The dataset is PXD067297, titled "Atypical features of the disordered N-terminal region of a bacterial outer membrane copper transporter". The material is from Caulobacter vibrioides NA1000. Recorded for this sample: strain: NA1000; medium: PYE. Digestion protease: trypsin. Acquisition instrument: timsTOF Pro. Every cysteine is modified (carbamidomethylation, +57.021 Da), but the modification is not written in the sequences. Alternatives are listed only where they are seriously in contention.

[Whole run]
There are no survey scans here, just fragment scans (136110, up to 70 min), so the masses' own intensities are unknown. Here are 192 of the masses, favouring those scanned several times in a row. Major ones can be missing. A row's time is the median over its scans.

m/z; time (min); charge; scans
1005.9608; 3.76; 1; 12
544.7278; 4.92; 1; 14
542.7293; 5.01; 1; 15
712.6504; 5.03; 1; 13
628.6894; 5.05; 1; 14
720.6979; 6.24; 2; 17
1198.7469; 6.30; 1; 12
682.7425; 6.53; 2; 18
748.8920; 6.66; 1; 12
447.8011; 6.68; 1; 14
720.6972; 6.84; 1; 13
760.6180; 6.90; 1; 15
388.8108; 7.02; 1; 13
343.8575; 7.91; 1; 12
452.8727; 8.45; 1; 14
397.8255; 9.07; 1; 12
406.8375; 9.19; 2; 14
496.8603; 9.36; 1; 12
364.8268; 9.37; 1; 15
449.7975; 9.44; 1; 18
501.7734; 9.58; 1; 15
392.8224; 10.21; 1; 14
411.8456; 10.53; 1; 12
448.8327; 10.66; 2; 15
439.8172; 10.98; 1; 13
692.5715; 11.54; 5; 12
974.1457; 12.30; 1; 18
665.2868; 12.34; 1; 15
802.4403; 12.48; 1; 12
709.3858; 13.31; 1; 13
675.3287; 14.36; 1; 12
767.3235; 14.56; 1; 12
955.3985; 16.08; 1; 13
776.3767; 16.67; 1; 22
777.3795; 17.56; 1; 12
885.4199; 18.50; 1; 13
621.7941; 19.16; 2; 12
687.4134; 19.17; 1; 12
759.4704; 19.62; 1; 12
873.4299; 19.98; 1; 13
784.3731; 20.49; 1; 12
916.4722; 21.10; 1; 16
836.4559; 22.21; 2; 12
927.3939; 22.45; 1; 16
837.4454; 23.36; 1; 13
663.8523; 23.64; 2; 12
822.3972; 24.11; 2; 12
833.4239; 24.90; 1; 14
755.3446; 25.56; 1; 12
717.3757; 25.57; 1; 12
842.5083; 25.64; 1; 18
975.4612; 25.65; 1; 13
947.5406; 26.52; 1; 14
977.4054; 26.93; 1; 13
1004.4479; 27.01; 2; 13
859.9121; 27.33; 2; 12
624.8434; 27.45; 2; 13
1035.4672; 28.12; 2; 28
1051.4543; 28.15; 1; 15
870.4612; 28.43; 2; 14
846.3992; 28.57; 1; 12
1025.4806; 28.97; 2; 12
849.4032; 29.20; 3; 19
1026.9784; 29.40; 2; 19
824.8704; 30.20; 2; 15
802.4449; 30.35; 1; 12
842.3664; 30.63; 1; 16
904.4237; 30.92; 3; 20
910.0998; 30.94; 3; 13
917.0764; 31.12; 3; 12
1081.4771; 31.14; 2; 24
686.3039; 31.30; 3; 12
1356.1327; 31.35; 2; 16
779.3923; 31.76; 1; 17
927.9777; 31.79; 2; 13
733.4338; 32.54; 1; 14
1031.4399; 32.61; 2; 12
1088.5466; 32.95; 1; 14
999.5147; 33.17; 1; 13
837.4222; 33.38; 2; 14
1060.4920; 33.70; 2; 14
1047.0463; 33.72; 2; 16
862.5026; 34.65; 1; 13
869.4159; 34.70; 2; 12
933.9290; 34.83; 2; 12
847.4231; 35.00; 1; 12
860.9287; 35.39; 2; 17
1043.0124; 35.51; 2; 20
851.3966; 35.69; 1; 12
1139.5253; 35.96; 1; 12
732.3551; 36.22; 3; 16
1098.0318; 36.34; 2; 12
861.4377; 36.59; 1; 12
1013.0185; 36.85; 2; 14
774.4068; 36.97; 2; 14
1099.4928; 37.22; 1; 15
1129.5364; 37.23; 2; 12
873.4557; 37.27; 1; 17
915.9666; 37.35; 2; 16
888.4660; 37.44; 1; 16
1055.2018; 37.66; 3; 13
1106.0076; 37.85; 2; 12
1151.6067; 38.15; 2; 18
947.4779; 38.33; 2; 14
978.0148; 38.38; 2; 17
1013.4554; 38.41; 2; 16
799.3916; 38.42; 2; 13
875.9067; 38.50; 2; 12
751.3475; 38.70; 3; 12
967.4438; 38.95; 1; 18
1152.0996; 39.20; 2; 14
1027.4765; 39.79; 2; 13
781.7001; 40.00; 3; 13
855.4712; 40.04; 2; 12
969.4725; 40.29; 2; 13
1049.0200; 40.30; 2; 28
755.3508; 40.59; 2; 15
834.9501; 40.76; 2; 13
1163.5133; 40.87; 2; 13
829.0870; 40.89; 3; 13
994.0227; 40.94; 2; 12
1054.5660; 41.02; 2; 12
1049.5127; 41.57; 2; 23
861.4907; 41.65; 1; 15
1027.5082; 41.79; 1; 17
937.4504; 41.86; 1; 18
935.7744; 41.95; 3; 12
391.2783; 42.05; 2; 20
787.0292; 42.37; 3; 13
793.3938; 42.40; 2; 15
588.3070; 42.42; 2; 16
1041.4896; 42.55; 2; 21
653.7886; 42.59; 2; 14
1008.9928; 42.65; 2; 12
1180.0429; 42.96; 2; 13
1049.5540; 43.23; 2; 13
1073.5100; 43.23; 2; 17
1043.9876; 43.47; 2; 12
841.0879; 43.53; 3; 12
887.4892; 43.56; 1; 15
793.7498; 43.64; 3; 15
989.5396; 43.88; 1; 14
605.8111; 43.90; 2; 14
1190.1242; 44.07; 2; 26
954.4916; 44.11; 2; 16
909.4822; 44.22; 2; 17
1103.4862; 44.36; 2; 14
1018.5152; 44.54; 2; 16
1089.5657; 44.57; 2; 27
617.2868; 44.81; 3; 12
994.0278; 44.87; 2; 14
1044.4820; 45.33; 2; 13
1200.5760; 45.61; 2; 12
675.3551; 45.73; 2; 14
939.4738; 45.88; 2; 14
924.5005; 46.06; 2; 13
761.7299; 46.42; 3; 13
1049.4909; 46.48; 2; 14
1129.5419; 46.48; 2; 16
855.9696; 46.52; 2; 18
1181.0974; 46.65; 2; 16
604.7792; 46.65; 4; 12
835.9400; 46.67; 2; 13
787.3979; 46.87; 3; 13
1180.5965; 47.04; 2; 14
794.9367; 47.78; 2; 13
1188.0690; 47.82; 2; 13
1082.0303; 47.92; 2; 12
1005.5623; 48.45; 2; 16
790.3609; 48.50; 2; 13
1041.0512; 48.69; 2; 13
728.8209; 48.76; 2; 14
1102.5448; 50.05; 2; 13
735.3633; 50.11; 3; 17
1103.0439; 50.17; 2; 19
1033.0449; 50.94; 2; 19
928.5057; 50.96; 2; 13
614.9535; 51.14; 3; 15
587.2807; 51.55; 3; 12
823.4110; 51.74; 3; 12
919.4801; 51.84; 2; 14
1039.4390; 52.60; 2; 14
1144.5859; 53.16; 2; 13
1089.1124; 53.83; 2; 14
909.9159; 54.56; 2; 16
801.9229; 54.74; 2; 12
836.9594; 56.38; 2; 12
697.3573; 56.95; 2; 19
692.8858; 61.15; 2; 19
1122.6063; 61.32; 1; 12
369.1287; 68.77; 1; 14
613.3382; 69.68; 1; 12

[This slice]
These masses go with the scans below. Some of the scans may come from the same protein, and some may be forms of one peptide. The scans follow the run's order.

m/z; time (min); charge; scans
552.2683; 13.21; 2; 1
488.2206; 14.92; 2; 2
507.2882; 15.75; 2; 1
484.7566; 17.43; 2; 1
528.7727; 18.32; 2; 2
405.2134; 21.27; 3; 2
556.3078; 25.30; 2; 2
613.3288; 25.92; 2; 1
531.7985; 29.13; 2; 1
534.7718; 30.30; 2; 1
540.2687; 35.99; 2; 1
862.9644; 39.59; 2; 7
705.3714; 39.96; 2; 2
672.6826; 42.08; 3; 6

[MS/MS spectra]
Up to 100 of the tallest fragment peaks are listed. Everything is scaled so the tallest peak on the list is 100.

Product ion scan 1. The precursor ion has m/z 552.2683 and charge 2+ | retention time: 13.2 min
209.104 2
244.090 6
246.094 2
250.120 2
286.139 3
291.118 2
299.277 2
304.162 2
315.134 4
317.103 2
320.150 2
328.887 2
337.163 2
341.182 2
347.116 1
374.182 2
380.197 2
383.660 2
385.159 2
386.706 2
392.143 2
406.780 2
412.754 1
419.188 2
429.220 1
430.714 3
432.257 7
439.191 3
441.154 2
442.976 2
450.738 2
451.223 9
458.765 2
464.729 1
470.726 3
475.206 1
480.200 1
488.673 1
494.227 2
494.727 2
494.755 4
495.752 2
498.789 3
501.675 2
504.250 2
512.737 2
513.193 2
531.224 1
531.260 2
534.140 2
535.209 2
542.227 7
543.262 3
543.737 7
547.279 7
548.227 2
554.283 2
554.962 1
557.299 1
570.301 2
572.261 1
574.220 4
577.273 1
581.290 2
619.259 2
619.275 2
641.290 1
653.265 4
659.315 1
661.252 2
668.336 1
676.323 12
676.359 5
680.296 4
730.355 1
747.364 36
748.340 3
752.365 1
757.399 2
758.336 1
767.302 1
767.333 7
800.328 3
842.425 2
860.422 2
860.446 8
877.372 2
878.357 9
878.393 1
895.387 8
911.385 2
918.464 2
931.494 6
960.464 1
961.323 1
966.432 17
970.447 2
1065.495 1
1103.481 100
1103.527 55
Peptide: DGAIAEDERK (0.99)
From: Ribosome-recycling factor (frr, B8GWS0)
Matched peaks: 244.090 is b3; 374.182 is y6++; 432.257 is y3; 494.755 is y9++; 543.262 is parent-H2O++; 547.279 is y4; 676.323 is y5; 747.364 is y6; 842.425 is y7-H2O; 860.446 is y7; 931.494 is y8; 1103.527 is parent
Probable co-eluting peptide: HAQSGGDFER [z=2] - 209.104 is b2; 304.162 is y2; 337.163 is b3; 653.265 is b7; 680.296 is y6; 767.333 is y7; 800.328 is b8; 895.387 is y8

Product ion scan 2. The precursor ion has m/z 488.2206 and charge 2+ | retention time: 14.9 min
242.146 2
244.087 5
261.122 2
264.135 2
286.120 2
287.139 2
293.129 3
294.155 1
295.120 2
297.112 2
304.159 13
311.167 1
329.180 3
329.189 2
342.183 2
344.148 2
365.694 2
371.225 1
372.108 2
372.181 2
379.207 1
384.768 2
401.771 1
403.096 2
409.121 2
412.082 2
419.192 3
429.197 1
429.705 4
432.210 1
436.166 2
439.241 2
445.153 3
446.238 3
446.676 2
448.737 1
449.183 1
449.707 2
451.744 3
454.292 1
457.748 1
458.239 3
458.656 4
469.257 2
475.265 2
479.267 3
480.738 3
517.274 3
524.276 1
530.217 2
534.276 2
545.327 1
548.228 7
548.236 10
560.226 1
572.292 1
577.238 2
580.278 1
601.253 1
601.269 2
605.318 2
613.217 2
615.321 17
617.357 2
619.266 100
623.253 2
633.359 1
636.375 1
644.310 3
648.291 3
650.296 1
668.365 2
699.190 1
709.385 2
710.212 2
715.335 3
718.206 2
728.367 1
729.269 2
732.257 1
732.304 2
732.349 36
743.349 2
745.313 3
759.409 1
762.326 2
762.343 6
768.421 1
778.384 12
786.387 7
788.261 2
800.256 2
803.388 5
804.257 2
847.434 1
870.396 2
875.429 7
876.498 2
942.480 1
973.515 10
Against scan 1, this peptide measures about 128.10 Da lighter. Shifted by that mass: that scan's y3 to 304.159 (y2 here), y4 to 419.192 (y3 here), y5 to 548.228 (y4 here), y6 to 619.266 (y5 here), y7 to 732.349 (y6 here).
Peptide: DGAIAEDER (0.99)
From: Ribosome-recycling factor (frr, B8GWS0)
Matched peaks: 287.139 is y2-NH3; 304.159 is y2; 419.192 is y3; 429.197 is IAED internal; 445.153 is AEDE internal; 530.217 is y4-H2O; 548.228 is y4; 601.253 is y5-H2O; 619.266 is y5; 732.349 is y6; 803.388 is y7

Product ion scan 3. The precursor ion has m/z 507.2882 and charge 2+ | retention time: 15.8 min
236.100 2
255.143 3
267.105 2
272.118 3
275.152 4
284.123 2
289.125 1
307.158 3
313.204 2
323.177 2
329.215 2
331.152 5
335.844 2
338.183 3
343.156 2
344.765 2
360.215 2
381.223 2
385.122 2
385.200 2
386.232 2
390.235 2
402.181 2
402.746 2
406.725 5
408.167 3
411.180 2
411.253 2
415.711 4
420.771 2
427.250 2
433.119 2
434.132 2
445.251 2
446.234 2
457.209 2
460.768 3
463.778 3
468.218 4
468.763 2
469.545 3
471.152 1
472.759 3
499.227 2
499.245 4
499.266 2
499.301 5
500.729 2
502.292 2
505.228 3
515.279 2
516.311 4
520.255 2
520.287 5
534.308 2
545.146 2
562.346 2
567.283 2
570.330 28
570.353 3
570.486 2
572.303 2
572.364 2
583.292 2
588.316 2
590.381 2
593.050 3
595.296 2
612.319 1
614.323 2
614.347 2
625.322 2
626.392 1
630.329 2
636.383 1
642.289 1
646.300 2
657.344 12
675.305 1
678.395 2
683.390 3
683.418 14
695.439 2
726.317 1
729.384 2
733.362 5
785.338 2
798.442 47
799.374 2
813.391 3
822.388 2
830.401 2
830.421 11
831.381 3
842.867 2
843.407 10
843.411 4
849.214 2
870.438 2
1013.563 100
Peptide: SKDIAVQPR (0.99)
From: GumN superfamily protein (CCNA_00732, A0A0H3C4G8)
Matched peaks: 255.143 is y2-NH3; 463.778 is y8++; 499.301 is y4; 515.279 is b5; 570.330 is y5; 614.347 is b6; 683.418 is y6; 798.442 is y7; 1013.563 is parent

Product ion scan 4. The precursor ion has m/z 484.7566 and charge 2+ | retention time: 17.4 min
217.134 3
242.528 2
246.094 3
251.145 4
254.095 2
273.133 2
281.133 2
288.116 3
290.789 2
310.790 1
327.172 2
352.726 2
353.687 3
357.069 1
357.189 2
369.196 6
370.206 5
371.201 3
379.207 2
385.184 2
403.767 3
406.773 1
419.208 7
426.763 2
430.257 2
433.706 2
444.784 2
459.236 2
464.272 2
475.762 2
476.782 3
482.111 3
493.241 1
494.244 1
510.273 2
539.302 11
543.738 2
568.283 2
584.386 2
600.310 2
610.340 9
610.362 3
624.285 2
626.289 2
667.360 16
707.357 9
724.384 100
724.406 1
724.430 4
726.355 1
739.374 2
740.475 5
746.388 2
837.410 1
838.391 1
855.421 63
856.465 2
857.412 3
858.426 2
Peptide: IMGGAGLHGR (0.99)
From: Ferrous iron transport protein B (CCNA_00749, A0A0H3C5G5)
Matched peaks: 217.134 is a2; 369.196 is y3; 379.207 is AGLH internal; 464.272 is y4-H2O; 539.302 is y5; 600.310 is b7; 610.340 is y6; 667.360 is y7; 707.357 is y8-NH3; 724.384 is y8; 838.391 is y9-NH3; 855.421 is y9

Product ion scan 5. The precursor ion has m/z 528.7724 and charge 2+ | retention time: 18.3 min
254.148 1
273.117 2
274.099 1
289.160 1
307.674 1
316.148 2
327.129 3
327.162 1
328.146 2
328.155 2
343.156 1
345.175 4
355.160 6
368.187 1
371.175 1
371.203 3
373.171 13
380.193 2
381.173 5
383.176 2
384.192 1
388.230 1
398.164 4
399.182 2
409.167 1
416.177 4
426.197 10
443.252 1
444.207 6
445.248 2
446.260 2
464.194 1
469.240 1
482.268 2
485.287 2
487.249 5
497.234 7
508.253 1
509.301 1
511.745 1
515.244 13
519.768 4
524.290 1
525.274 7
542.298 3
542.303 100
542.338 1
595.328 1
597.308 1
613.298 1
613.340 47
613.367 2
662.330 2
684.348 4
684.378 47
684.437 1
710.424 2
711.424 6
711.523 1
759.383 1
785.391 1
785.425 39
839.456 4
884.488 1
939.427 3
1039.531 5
Peptide: GDVTAAPGVGGR (0.99)
From: Methionine import ATP-binding protein MetN (metN, Q9A502)
Matched peaks: 254.148 is PGV internal; 289.160 is y3; 316.148 is DVT internal; 345.175 is a4; 355.160 is b4-H2O; 371.203 is y4-NH3; 373.171 is b4; 388.230 is y4; 426.197 is b5-H2O; 444.207 is b5; 445.248 is y5; 487.249 is a6; 497.234 is b6-H2O; 515.244 is b6; 519.768 is parent-H2O++; 525.274 is y6-NH3; 542.303 is y6; 613.340 is y7; 684.378 is y8; 785.425 is y9; 884.488 is y10

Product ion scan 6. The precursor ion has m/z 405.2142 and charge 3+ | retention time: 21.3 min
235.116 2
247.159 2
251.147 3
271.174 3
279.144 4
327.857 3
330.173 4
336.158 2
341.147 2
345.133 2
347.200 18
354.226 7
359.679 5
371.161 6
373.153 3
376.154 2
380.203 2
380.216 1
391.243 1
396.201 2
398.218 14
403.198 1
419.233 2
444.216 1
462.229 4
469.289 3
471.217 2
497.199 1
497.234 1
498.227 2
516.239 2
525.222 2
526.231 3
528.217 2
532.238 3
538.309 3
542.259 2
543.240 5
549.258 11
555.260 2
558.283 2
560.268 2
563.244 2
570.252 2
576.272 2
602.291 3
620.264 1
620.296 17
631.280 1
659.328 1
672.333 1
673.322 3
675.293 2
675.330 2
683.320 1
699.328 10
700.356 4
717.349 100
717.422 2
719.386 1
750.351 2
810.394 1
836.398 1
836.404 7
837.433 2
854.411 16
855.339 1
Peptide: VFLHPASDTAR (0.99)
From: Methionine import ATP-binding protein MetN (metN, Q9A502)
Matched peaks: 235.116 is HP internal; 251.147 is LH internal; 330.173 is y3-NH3; 347.200 is y3; 398.218 is FLH internal; 444.216 is y4-H2O; 462.229 is y4; 532.238 is y5-NH3; 543.240 is PASDTA internal; 549.258 is y5; 602.291 is y6-H2O; 620.296 is y6; 699.328 is y7-H2O; 717.349 is y7; 836.398 is y8-H2O; 854.411 is y8

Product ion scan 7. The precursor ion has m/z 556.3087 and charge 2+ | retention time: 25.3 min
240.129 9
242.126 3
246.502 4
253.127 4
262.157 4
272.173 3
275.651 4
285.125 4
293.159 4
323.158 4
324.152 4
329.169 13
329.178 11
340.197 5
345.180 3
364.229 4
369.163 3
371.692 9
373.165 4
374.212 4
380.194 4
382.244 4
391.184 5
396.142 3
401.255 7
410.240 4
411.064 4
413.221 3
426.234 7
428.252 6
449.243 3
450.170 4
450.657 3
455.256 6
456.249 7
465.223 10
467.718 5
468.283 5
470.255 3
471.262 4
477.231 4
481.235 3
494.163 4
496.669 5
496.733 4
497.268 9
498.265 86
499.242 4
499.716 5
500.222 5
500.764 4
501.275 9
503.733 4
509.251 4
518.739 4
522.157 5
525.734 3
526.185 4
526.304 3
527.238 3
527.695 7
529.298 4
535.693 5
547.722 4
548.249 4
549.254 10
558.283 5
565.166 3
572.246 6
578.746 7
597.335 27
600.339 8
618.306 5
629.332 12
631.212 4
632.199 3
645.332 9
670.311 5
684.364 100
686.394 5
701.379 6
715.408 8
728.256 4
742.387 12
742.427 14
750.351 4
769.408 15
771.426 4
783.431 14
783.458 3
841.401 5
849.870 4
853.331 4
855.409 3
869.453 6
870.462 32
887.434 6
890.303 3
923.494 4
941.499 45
Peptide: AVASVSVPEPR (0.99)
From: Ribosome-recycling factor (frr, B8GWS0)
Matched peaks: 272.173 is y2; 324.152 is PEP internal; 329.178 is b4; 410.240 is b5-H2O; 428.252 is b5; 471.262 is y9++; 481.235 is y4-NH3; 497.268 is b6-H2O; 498.265 is y4; 597.335 is y5; 684.364 is y6; 783.431 is y7; 870.462 is y8; 923.494 is y9-H2O; 941.499 is y9

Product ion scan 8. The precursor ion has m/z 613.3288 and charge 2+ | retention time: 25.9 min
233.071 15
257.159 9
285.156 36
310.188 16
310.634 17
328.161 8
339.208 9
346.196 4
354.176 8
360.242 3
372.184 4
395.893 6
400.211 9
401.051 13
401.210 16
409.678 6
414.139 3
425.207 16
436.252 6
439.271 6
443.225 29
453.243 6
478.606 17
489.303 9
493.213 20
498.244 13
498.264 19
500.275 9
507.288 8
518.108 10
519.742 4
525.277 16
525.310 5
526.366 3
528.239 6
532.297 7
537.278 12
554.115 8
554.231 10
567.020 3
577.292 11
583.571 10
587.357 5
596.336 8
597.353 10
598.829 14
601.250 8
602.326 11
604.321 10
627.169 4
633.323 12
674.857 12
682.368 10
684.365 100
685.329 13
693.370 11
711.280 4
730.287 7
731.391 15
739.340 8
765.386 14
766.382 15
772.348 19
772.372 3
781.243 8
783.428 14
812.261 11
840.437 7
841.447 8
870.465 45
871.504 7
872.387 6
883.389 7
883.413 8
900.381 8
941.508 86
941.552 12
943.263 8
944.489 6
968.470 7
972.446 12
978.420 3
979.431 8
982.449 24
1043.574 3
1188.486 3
Compared with scan 7, this peptide measures about 114.04 Da heavier. Recurring here: that scan's y4, y6, y7, y8 and y9. Moved by the same mass: scan 7's b4 to 443.225 (b5 here).
Peptide: NAVASVSVPEPR (0.99)
From: Ribosome-recycling factor (frr, B8GWS0)
Matched peaks: 257.159 is a3; 285.156 is b3; 401.210 is y3; 425.207 is b5-H2O; 443.225 is b5; 498.264 is y4; 525.277 is b6-NH3; 604.321 is parent-H2O++; 684.365 is y6; 783.428 is y7; 870.465 is y8; 941.508 is y9

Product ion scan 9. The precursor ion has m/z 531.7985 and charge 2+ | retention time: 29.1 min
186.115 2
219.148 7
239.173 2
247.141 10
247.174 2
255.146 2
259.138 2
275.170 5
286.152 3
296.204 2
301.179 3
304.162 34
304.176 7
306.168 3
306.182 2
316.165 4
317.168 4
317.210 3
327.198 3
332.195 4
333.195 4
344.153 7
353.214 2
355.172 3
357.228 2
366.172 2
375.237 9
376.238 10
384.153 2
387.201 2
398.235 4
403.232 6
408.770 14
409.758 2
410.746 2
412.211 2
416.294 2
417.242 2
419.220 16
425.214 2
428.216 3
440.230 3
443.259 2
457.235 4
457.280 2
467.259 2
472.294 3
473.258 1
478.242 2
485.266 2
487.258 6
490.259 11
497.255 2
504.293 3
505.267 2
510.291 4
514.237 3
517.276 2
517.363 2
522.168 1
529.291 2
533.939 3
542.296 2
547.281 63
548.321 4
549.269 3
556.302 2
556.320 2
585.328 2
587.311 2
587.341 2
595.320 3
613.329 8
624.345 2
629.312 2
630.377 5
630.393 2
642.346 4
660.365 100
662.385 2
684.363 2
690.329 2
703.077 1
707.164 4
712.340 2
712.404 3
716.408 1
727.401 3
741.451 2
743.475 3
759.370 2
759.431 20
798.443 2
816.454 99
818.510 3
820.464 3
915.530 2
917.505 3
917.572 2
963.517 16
Peptide: VFGVIGASGAGK (0.99)
From: Methionine import ATP-binding protein MetN (metN, Q9A502)
Matched peaks: 219.148 is a2; 247.141 is b2; 275.170 is y3; 286.152 is b3-H2O; 304.162 is b3; 327.198 is GVIG internal; 332.195 is y4; 375.237 is a4; 403.232 is b4; 419.220 is y5; 473.258 is y11-H2O++; 490.259 is y6; 547.281 is y7; 642.346 is y8-H2O; 660.365 is y8; 759.431 is y9; 798.443 is y10-H2O; 816.454 is y10; 963.517 is y11

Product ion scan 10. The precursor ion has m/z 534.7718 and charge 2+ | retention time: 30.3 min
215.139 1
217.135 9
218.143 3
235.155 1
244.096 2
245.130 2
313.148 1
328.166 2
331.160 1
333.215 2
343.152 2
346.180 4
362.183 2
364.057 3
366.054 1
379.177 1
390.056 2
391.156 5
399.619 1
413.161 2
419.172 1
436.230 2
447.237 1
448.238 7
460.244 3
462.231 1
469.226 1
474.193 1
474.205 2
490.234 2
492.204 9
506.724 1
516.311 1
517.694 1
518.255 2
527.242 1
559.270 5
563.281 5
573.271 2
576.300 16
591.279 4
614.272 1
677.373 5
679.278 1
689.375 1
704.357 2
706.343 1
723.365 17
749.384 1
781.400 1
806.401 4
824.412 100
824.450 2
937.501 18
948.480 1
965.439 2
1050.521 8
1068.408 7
Peptide: MITFQDVSK (0.99)
From: Methionine import ATP-binding protein MetN (metN, Q9A502)
Matched peaks: 215.139 is IT internal; 217.135 is a2; 245.130 is b2; 328.166 is b3-H2O; 333.215 is y3; 346.180 is b3; 362.183 is y6++; 448.238 is y4; 460.244 is y8-H2O++; 492.204 is TFQD internal; 559.270 is y5-NH3; 576.300 is y5; 706.343 is y6-NH3; 723.365 is y6; 806.401 is y7-H2O; 824.412 is y7; 937.501 is y8

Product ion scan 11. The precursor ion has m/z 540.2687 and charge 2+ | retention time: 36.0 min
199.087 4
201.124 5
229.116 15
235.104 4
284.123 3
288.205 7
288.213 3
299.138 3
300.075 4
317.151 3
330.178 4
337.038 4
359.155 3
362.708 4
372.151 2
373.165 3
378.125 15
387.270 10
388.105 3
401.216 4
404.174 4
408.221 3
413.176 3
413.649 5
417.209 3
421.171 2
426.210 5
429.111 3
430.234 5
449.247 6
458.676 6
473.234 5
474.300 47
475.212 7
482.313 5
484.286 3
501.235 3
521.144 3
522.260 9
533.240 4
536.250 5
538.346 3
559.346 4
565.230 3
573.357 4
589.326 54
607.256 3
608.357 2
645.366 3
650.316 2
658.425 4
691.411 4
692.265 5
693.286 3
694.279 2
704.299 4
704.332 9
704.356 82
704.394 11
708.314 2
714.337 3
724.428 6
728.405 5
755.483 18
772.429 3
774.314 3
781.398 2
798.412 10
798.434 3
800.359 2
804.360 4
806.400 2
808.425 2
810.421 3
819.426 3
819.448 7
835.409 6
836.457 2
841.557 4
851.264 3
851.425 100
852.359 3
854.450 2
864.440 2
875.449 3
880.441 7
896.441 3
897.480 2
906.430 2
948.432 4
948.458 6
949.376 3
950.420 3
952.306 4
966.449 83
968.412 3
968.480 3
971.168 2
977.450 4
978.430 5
Peptide: LDFDDSVLR (0.99)
From: GumN superfamily protein (CCNA_00732, A0A0H3C4G8)
Matched peaks: 201.124 is a2; 229.116 is b2; 288.205 is y2; 378.125 is DFD internal; 387.270 is y3; 417.209 is y7-H2O++; 426.210 is y7++; 474.300 is y4; 475.212 is y8-NH3++; 589.326 is y5; 704.356 is y6; 851.425 is y7; 948.432 is y8-H2O; 966.449 is y8

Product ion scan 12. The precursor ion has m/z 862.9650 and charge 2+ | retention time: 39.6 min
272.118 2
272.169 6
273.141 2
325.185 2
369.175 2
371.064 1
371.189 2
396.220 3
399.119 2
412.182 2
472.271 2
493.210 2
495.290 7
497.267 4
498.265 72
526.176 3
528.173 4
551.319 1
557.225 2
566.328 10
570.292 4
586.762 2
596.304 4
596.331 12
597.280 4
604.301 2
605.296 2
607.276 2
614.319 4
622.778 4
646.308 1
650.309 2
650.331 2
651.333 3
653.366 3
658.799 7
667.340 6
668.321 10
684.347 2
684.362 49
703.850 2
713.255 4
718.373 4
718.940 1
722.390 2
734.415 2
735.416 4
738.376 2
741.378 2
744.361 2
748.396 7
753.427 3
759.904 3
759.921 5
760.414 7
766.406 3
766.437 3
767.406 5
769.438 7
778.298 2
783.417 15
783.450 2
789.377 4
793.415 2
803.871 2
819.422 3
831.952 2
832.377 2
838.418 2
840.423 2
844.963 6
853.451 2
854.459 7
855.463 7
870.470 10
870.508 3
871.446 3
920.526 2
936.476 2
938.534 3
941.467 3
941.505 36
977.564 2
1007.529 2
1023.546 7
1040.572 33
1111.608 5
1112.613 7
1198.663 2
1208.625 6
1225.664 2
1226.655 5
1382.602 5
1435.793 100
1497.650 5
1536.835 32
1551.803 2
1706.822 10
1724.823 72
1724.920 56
Relative to scan 8, this peptide measures about 499.27 Da heavier. Shared peaks include scan 8's y4, y6, y8 and y9.
Peptide: STTPLNAVASVSVPEPR (0.99)
From: Ribosome-recycling factor (frr, B8GWS0)
Matched peaks: 272.169 is y2; 325.185 is PLN internal; 369.175 is b4-H2O; 495.290 is PLNAV internal; 498.265 is y4; 566.328 is PLNAVA internal; 596.304 is b6-H2O; 597.280 is b6-NH3; 614.319 is b6; 667.340 is b7-H2O; 668.321 is b7-NH3; 684.362 is y6; 759.921 is y15-H2O++; 760.414 is y15-NH3++; 766.406 is b8-H2O; 767.406 is b8-NH3; 783.450 is y7; 838.418 is b9-NH3; 853.451 is y8-NH3; 854.459 is parent-NH3++; 855.463 is b9; 870.470 is y8; 941.505 is y9; 1023.546 is b11-H2O; 1040.572 is y10; 1111.608 is y11; 1208.625 is y12-NH3; 1225.664 is y12; 1435.793 is y14; 1536.835 is y15; 1724.920 is parent

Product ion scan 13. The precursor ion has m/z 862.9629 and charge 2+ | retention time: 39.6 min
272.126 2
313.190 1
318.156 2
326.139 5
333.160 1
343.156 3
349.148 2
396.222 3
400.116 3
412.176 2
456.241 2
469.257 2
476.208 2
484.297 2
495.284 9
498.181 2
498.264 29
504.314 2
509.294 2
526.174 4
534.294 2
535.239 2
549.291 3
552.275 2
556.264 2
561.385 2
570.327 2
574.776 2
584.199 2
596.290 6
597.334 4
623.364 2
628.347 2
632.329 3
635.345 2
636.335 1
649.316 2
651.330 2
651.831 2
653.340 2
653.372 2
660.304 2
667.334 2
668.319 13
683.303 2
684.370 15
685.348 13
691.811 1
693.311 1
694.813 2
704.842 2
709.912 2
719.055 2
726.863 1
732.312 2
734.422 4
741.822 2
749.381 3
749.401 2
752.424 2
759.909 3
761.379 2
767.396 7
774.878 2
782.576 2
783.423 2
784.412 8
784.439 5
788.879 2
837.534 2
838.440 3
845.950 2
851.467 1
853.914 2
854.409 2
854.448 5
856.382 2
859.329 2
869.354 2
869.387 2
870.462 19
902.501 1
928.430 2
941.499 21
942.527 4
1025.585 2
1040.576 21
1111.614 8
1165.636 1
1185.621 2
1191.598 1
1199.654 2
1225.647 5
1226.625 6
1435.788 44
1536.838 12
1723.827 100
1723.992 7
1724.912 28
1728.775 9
Same precursor as scan 12 and at about the same time. The peaks in common include scan 12's y6, y8, y9, y10, y11, y12, y14 and y15.
Peptide: STTPLNAVASVSVPEPR (0.99)
From: Ribosome-recycling factor (frr, B8GWS0)
Matched peaks: 272.126 is b3-H2O; 396.222 is PLNA internal; 498.264 is y4; 596.290 is b6-H2O; 597.334 is y5; 667.334 is b7-H2O; 668.319 is b7-NH3; 684.370 is y6; 685.348 is b7; 759.909 is y15-H2O++; 767.396 is b8-NH3; 783.423 is y7; 784.412 is b8; 838.440 is b9-NH3; 854.448 is parent-NH3++; 870.462 is y8; 941.499 is y9; 1040.576 is y10; 1111.614 is y11; 1225.647 is y12; 1435.788 is y14; 1536.838 is y15; 1724.912 is parent

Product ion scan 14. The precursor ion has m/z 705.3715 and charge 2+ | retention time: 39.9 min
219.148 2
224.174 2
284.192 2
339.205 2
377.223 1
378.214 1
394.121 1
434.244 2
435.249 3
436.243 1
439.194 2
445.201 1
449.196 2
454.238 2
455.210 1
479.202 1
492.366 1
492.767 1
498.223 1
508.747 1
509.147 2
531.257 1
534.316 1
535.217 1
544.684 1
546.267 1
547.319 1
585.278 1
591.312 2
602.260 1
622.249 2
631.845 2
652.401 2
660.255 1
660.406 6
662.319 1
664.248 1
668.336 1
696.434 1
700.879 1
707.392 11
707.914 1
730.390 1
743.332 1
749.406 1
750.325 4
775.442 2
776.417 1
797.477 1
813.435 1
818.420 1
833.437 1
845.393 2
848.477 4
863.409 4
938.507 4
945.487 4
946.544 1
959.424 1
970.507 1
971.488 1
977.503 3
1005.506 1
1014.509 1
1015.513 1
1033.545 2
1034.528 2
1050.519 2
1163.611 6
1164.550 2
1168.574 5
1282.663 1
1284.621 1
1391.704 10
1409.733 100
Peptide: KLDDYDLIGMVK (0.99)
From: GumN superfamily protein (CCNA_00732, A0A0H3C4G8)
Matched peaks: 224.174 is b2-H2O; 339.205 is b3-H2O; 377.223 is y3; 434.244 is y4; 454.238 is b4-H2O; 455.210 is b4-NH3; 508.747 is b9-NH3++; 547.319 is y5; 660.406 is y6; 750.325 is b6; 775.442 is y7; 845.393 is b7-H2O; 863.409 is b7; 938.507 is y8; 1015.513 is b9-H2O; 1164.550 is b10; 1168.574 is y10; 1409.733 is parent

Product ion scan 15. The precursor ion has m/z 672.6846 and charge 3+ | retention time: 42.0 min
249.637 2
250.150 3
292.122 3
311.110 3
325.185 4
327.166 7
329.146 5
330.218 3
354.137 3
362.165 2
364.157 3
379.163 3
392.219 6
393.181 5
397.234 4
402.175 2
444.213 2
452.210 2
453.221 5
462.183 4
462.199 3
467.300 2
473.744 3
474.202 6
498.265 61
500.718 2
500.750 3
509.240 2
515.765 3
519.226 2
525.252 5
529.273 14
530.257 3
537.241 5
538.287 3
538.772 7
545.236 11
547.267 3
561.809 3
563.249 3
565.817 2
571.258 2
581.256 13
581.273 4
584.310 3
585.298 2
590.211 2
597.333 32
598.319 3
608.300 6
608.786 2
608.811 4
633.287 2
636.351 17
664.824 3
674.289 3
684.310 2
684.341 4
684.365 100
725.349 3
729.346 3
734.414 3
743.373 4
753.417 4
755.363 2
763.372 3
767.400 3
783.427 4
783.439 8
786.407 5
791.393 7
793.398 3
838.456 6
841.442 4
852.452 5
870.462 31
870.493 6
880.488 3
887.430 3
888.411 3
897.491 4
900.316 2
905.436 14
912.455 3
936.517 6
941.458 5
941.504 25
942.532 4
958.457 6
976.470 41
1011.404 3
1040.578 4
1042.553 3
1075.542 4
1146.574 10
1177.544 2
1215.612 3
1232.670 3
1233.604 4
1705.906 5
Relative to scan 12, this peptide measures about 291.12 Da heavier. Recurring here: scan 12's y4, y6, y7, y8, y9 and y10. Shifted by that mass: scan 12's b6 to 905.436 (b9 here), b9 to 1146.574 (b12 here).
Peptide: AYGSTTPLNAVASVSVPEPR (0.99)
From: Ribosome-recycling factor (frr, B8GWS0)
Matched peaks: 249.637 is y4++; 325.185 is PLN internal; 379.163 is b4; 392.219 is y7++; 462.199 is b5-H2O; 498.265 is y4; 563.249 is b6-H2O; 581.256 is b6; 597.333 is y5; 684.365 is y6; 783.439 is y7; 791.393 is b8; 852.452 is y8-H2O; 870.462 is y8; 887.430 is b9-H2O; 888.411 is b9-NH3; 905.436 is b9; 941.504 is y9; 958.457 is b10-H2O; 976.470 is b10; 1040.578 is y10; 1075.542 is b11; 1146.574 is b12; 1215.612 is b13-H2O; 1233.604 is b13

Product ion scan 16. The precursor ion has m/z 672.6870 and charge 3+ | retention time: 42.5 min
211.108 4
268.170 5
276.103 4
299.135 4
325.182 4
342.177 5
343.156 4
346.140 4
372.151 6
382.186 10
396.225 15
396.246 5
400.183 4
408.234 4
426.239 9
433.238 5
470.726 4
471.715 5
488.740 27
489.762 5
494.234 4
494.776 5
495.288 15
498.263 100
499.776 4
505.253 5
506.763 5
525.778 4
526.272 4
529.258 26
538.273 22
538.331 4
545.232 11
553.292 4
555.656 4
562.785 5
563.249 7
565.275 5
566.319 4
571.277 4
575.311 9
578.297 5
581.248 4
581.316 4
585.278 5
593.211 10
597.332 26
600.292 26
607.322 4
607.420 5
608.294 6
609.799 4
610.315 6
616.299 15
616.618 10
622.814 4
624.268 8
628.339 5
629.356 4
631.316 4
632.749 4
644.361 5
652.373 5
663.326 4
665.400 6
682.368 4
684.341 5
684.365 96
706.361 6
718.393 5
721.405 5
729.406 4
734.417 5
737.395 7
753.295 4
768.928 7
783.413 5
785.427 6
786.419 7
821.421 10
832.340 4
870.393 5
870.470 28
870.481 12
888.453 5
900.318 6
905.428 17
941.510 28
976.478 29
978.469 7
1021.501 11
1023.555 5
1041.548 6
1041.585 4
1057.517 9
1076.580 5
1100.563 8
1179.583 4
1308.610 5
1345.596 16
Same precursor as scan 15. Shared peaks include scan 15's b6, b9, b10, y4, y5, y6, y8 and y9.
Peptide: AYGSTTPLNAVASVSVPEPR (0.90)
From: Ribosome-recycling factor (frr, B8GWS0)
Matched peaks: 396.225 is PLNA internal; 495.288 is PLNAV internal; 498.263 is y4; 563.249 is b6-H2O; 581.248 is b6; 597.332 is y5; 684.365 is y6; 718.393 is y14++; 768.928 is y15++; 870.470 is y8; 905.428 is b9; 941.510 is y9; 976.478 is b10; 1023.555 is y10-NH3; 1057.517 is b11-H2O

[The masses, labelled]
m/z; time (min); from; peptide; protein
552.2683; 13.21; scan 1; DGAIAEDERK; frr
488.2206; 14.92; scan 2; DGAIAEDER; frr
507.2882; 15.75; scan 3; SKDIAVQPR; GumN superfamily protein (A0A0H3C4G8)
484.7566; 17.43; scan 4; IMGGAGLHGR; Ferrous iron transport protein B (A0A0H3C5G5)
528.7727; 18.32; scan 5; GDVTAAPGVGGR; metN
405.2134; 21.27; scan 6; VFLHPASDTAR; metN
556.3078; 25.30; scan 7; AVASVSVPEPR; frr
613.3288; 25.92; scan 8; NAVASVSVPEPR; frr
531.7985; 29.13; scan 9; VFGVIGASGAGK; metN
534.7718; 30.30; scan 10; MITFQDVSK; metN
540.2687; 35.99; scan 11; LDFDDSVLR; GumN superfamily protein (A0A0H3C4G8)
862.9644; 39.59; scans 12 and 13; STTPLNAVASVSVPEPR; frr
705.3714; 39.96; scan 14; KLDDYDLIGMVK; GumN superfamily protein (A0A0H3C4G8)
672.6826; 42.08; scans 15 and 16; AYGSTTPLNAVASVSVPEPR; frr

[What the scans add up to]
- Scans 1, 2, 7, 8, 12, 13, 15 and 16: 6 peptides of Ribosome-recycling factor (frr, B8GWS0). These scans cover residues 47-66 and 148-157 of its 188 residues.
- Scans 3, 11 and 14: 3 peptides of GumN superfamily protein (CCNA_00732, A0A0H3C4G8). These scans cover residues 103-111, 213-221 and 224-235 of its 350 residues.
- Scans 5, 6, 9 and 10: 4 peptides of Methionine import ATP-binding protein MetN (metN, Q9A502). These scans cover residues 1-9, 31-42, 226-236 and 244-255 of its 332 residues.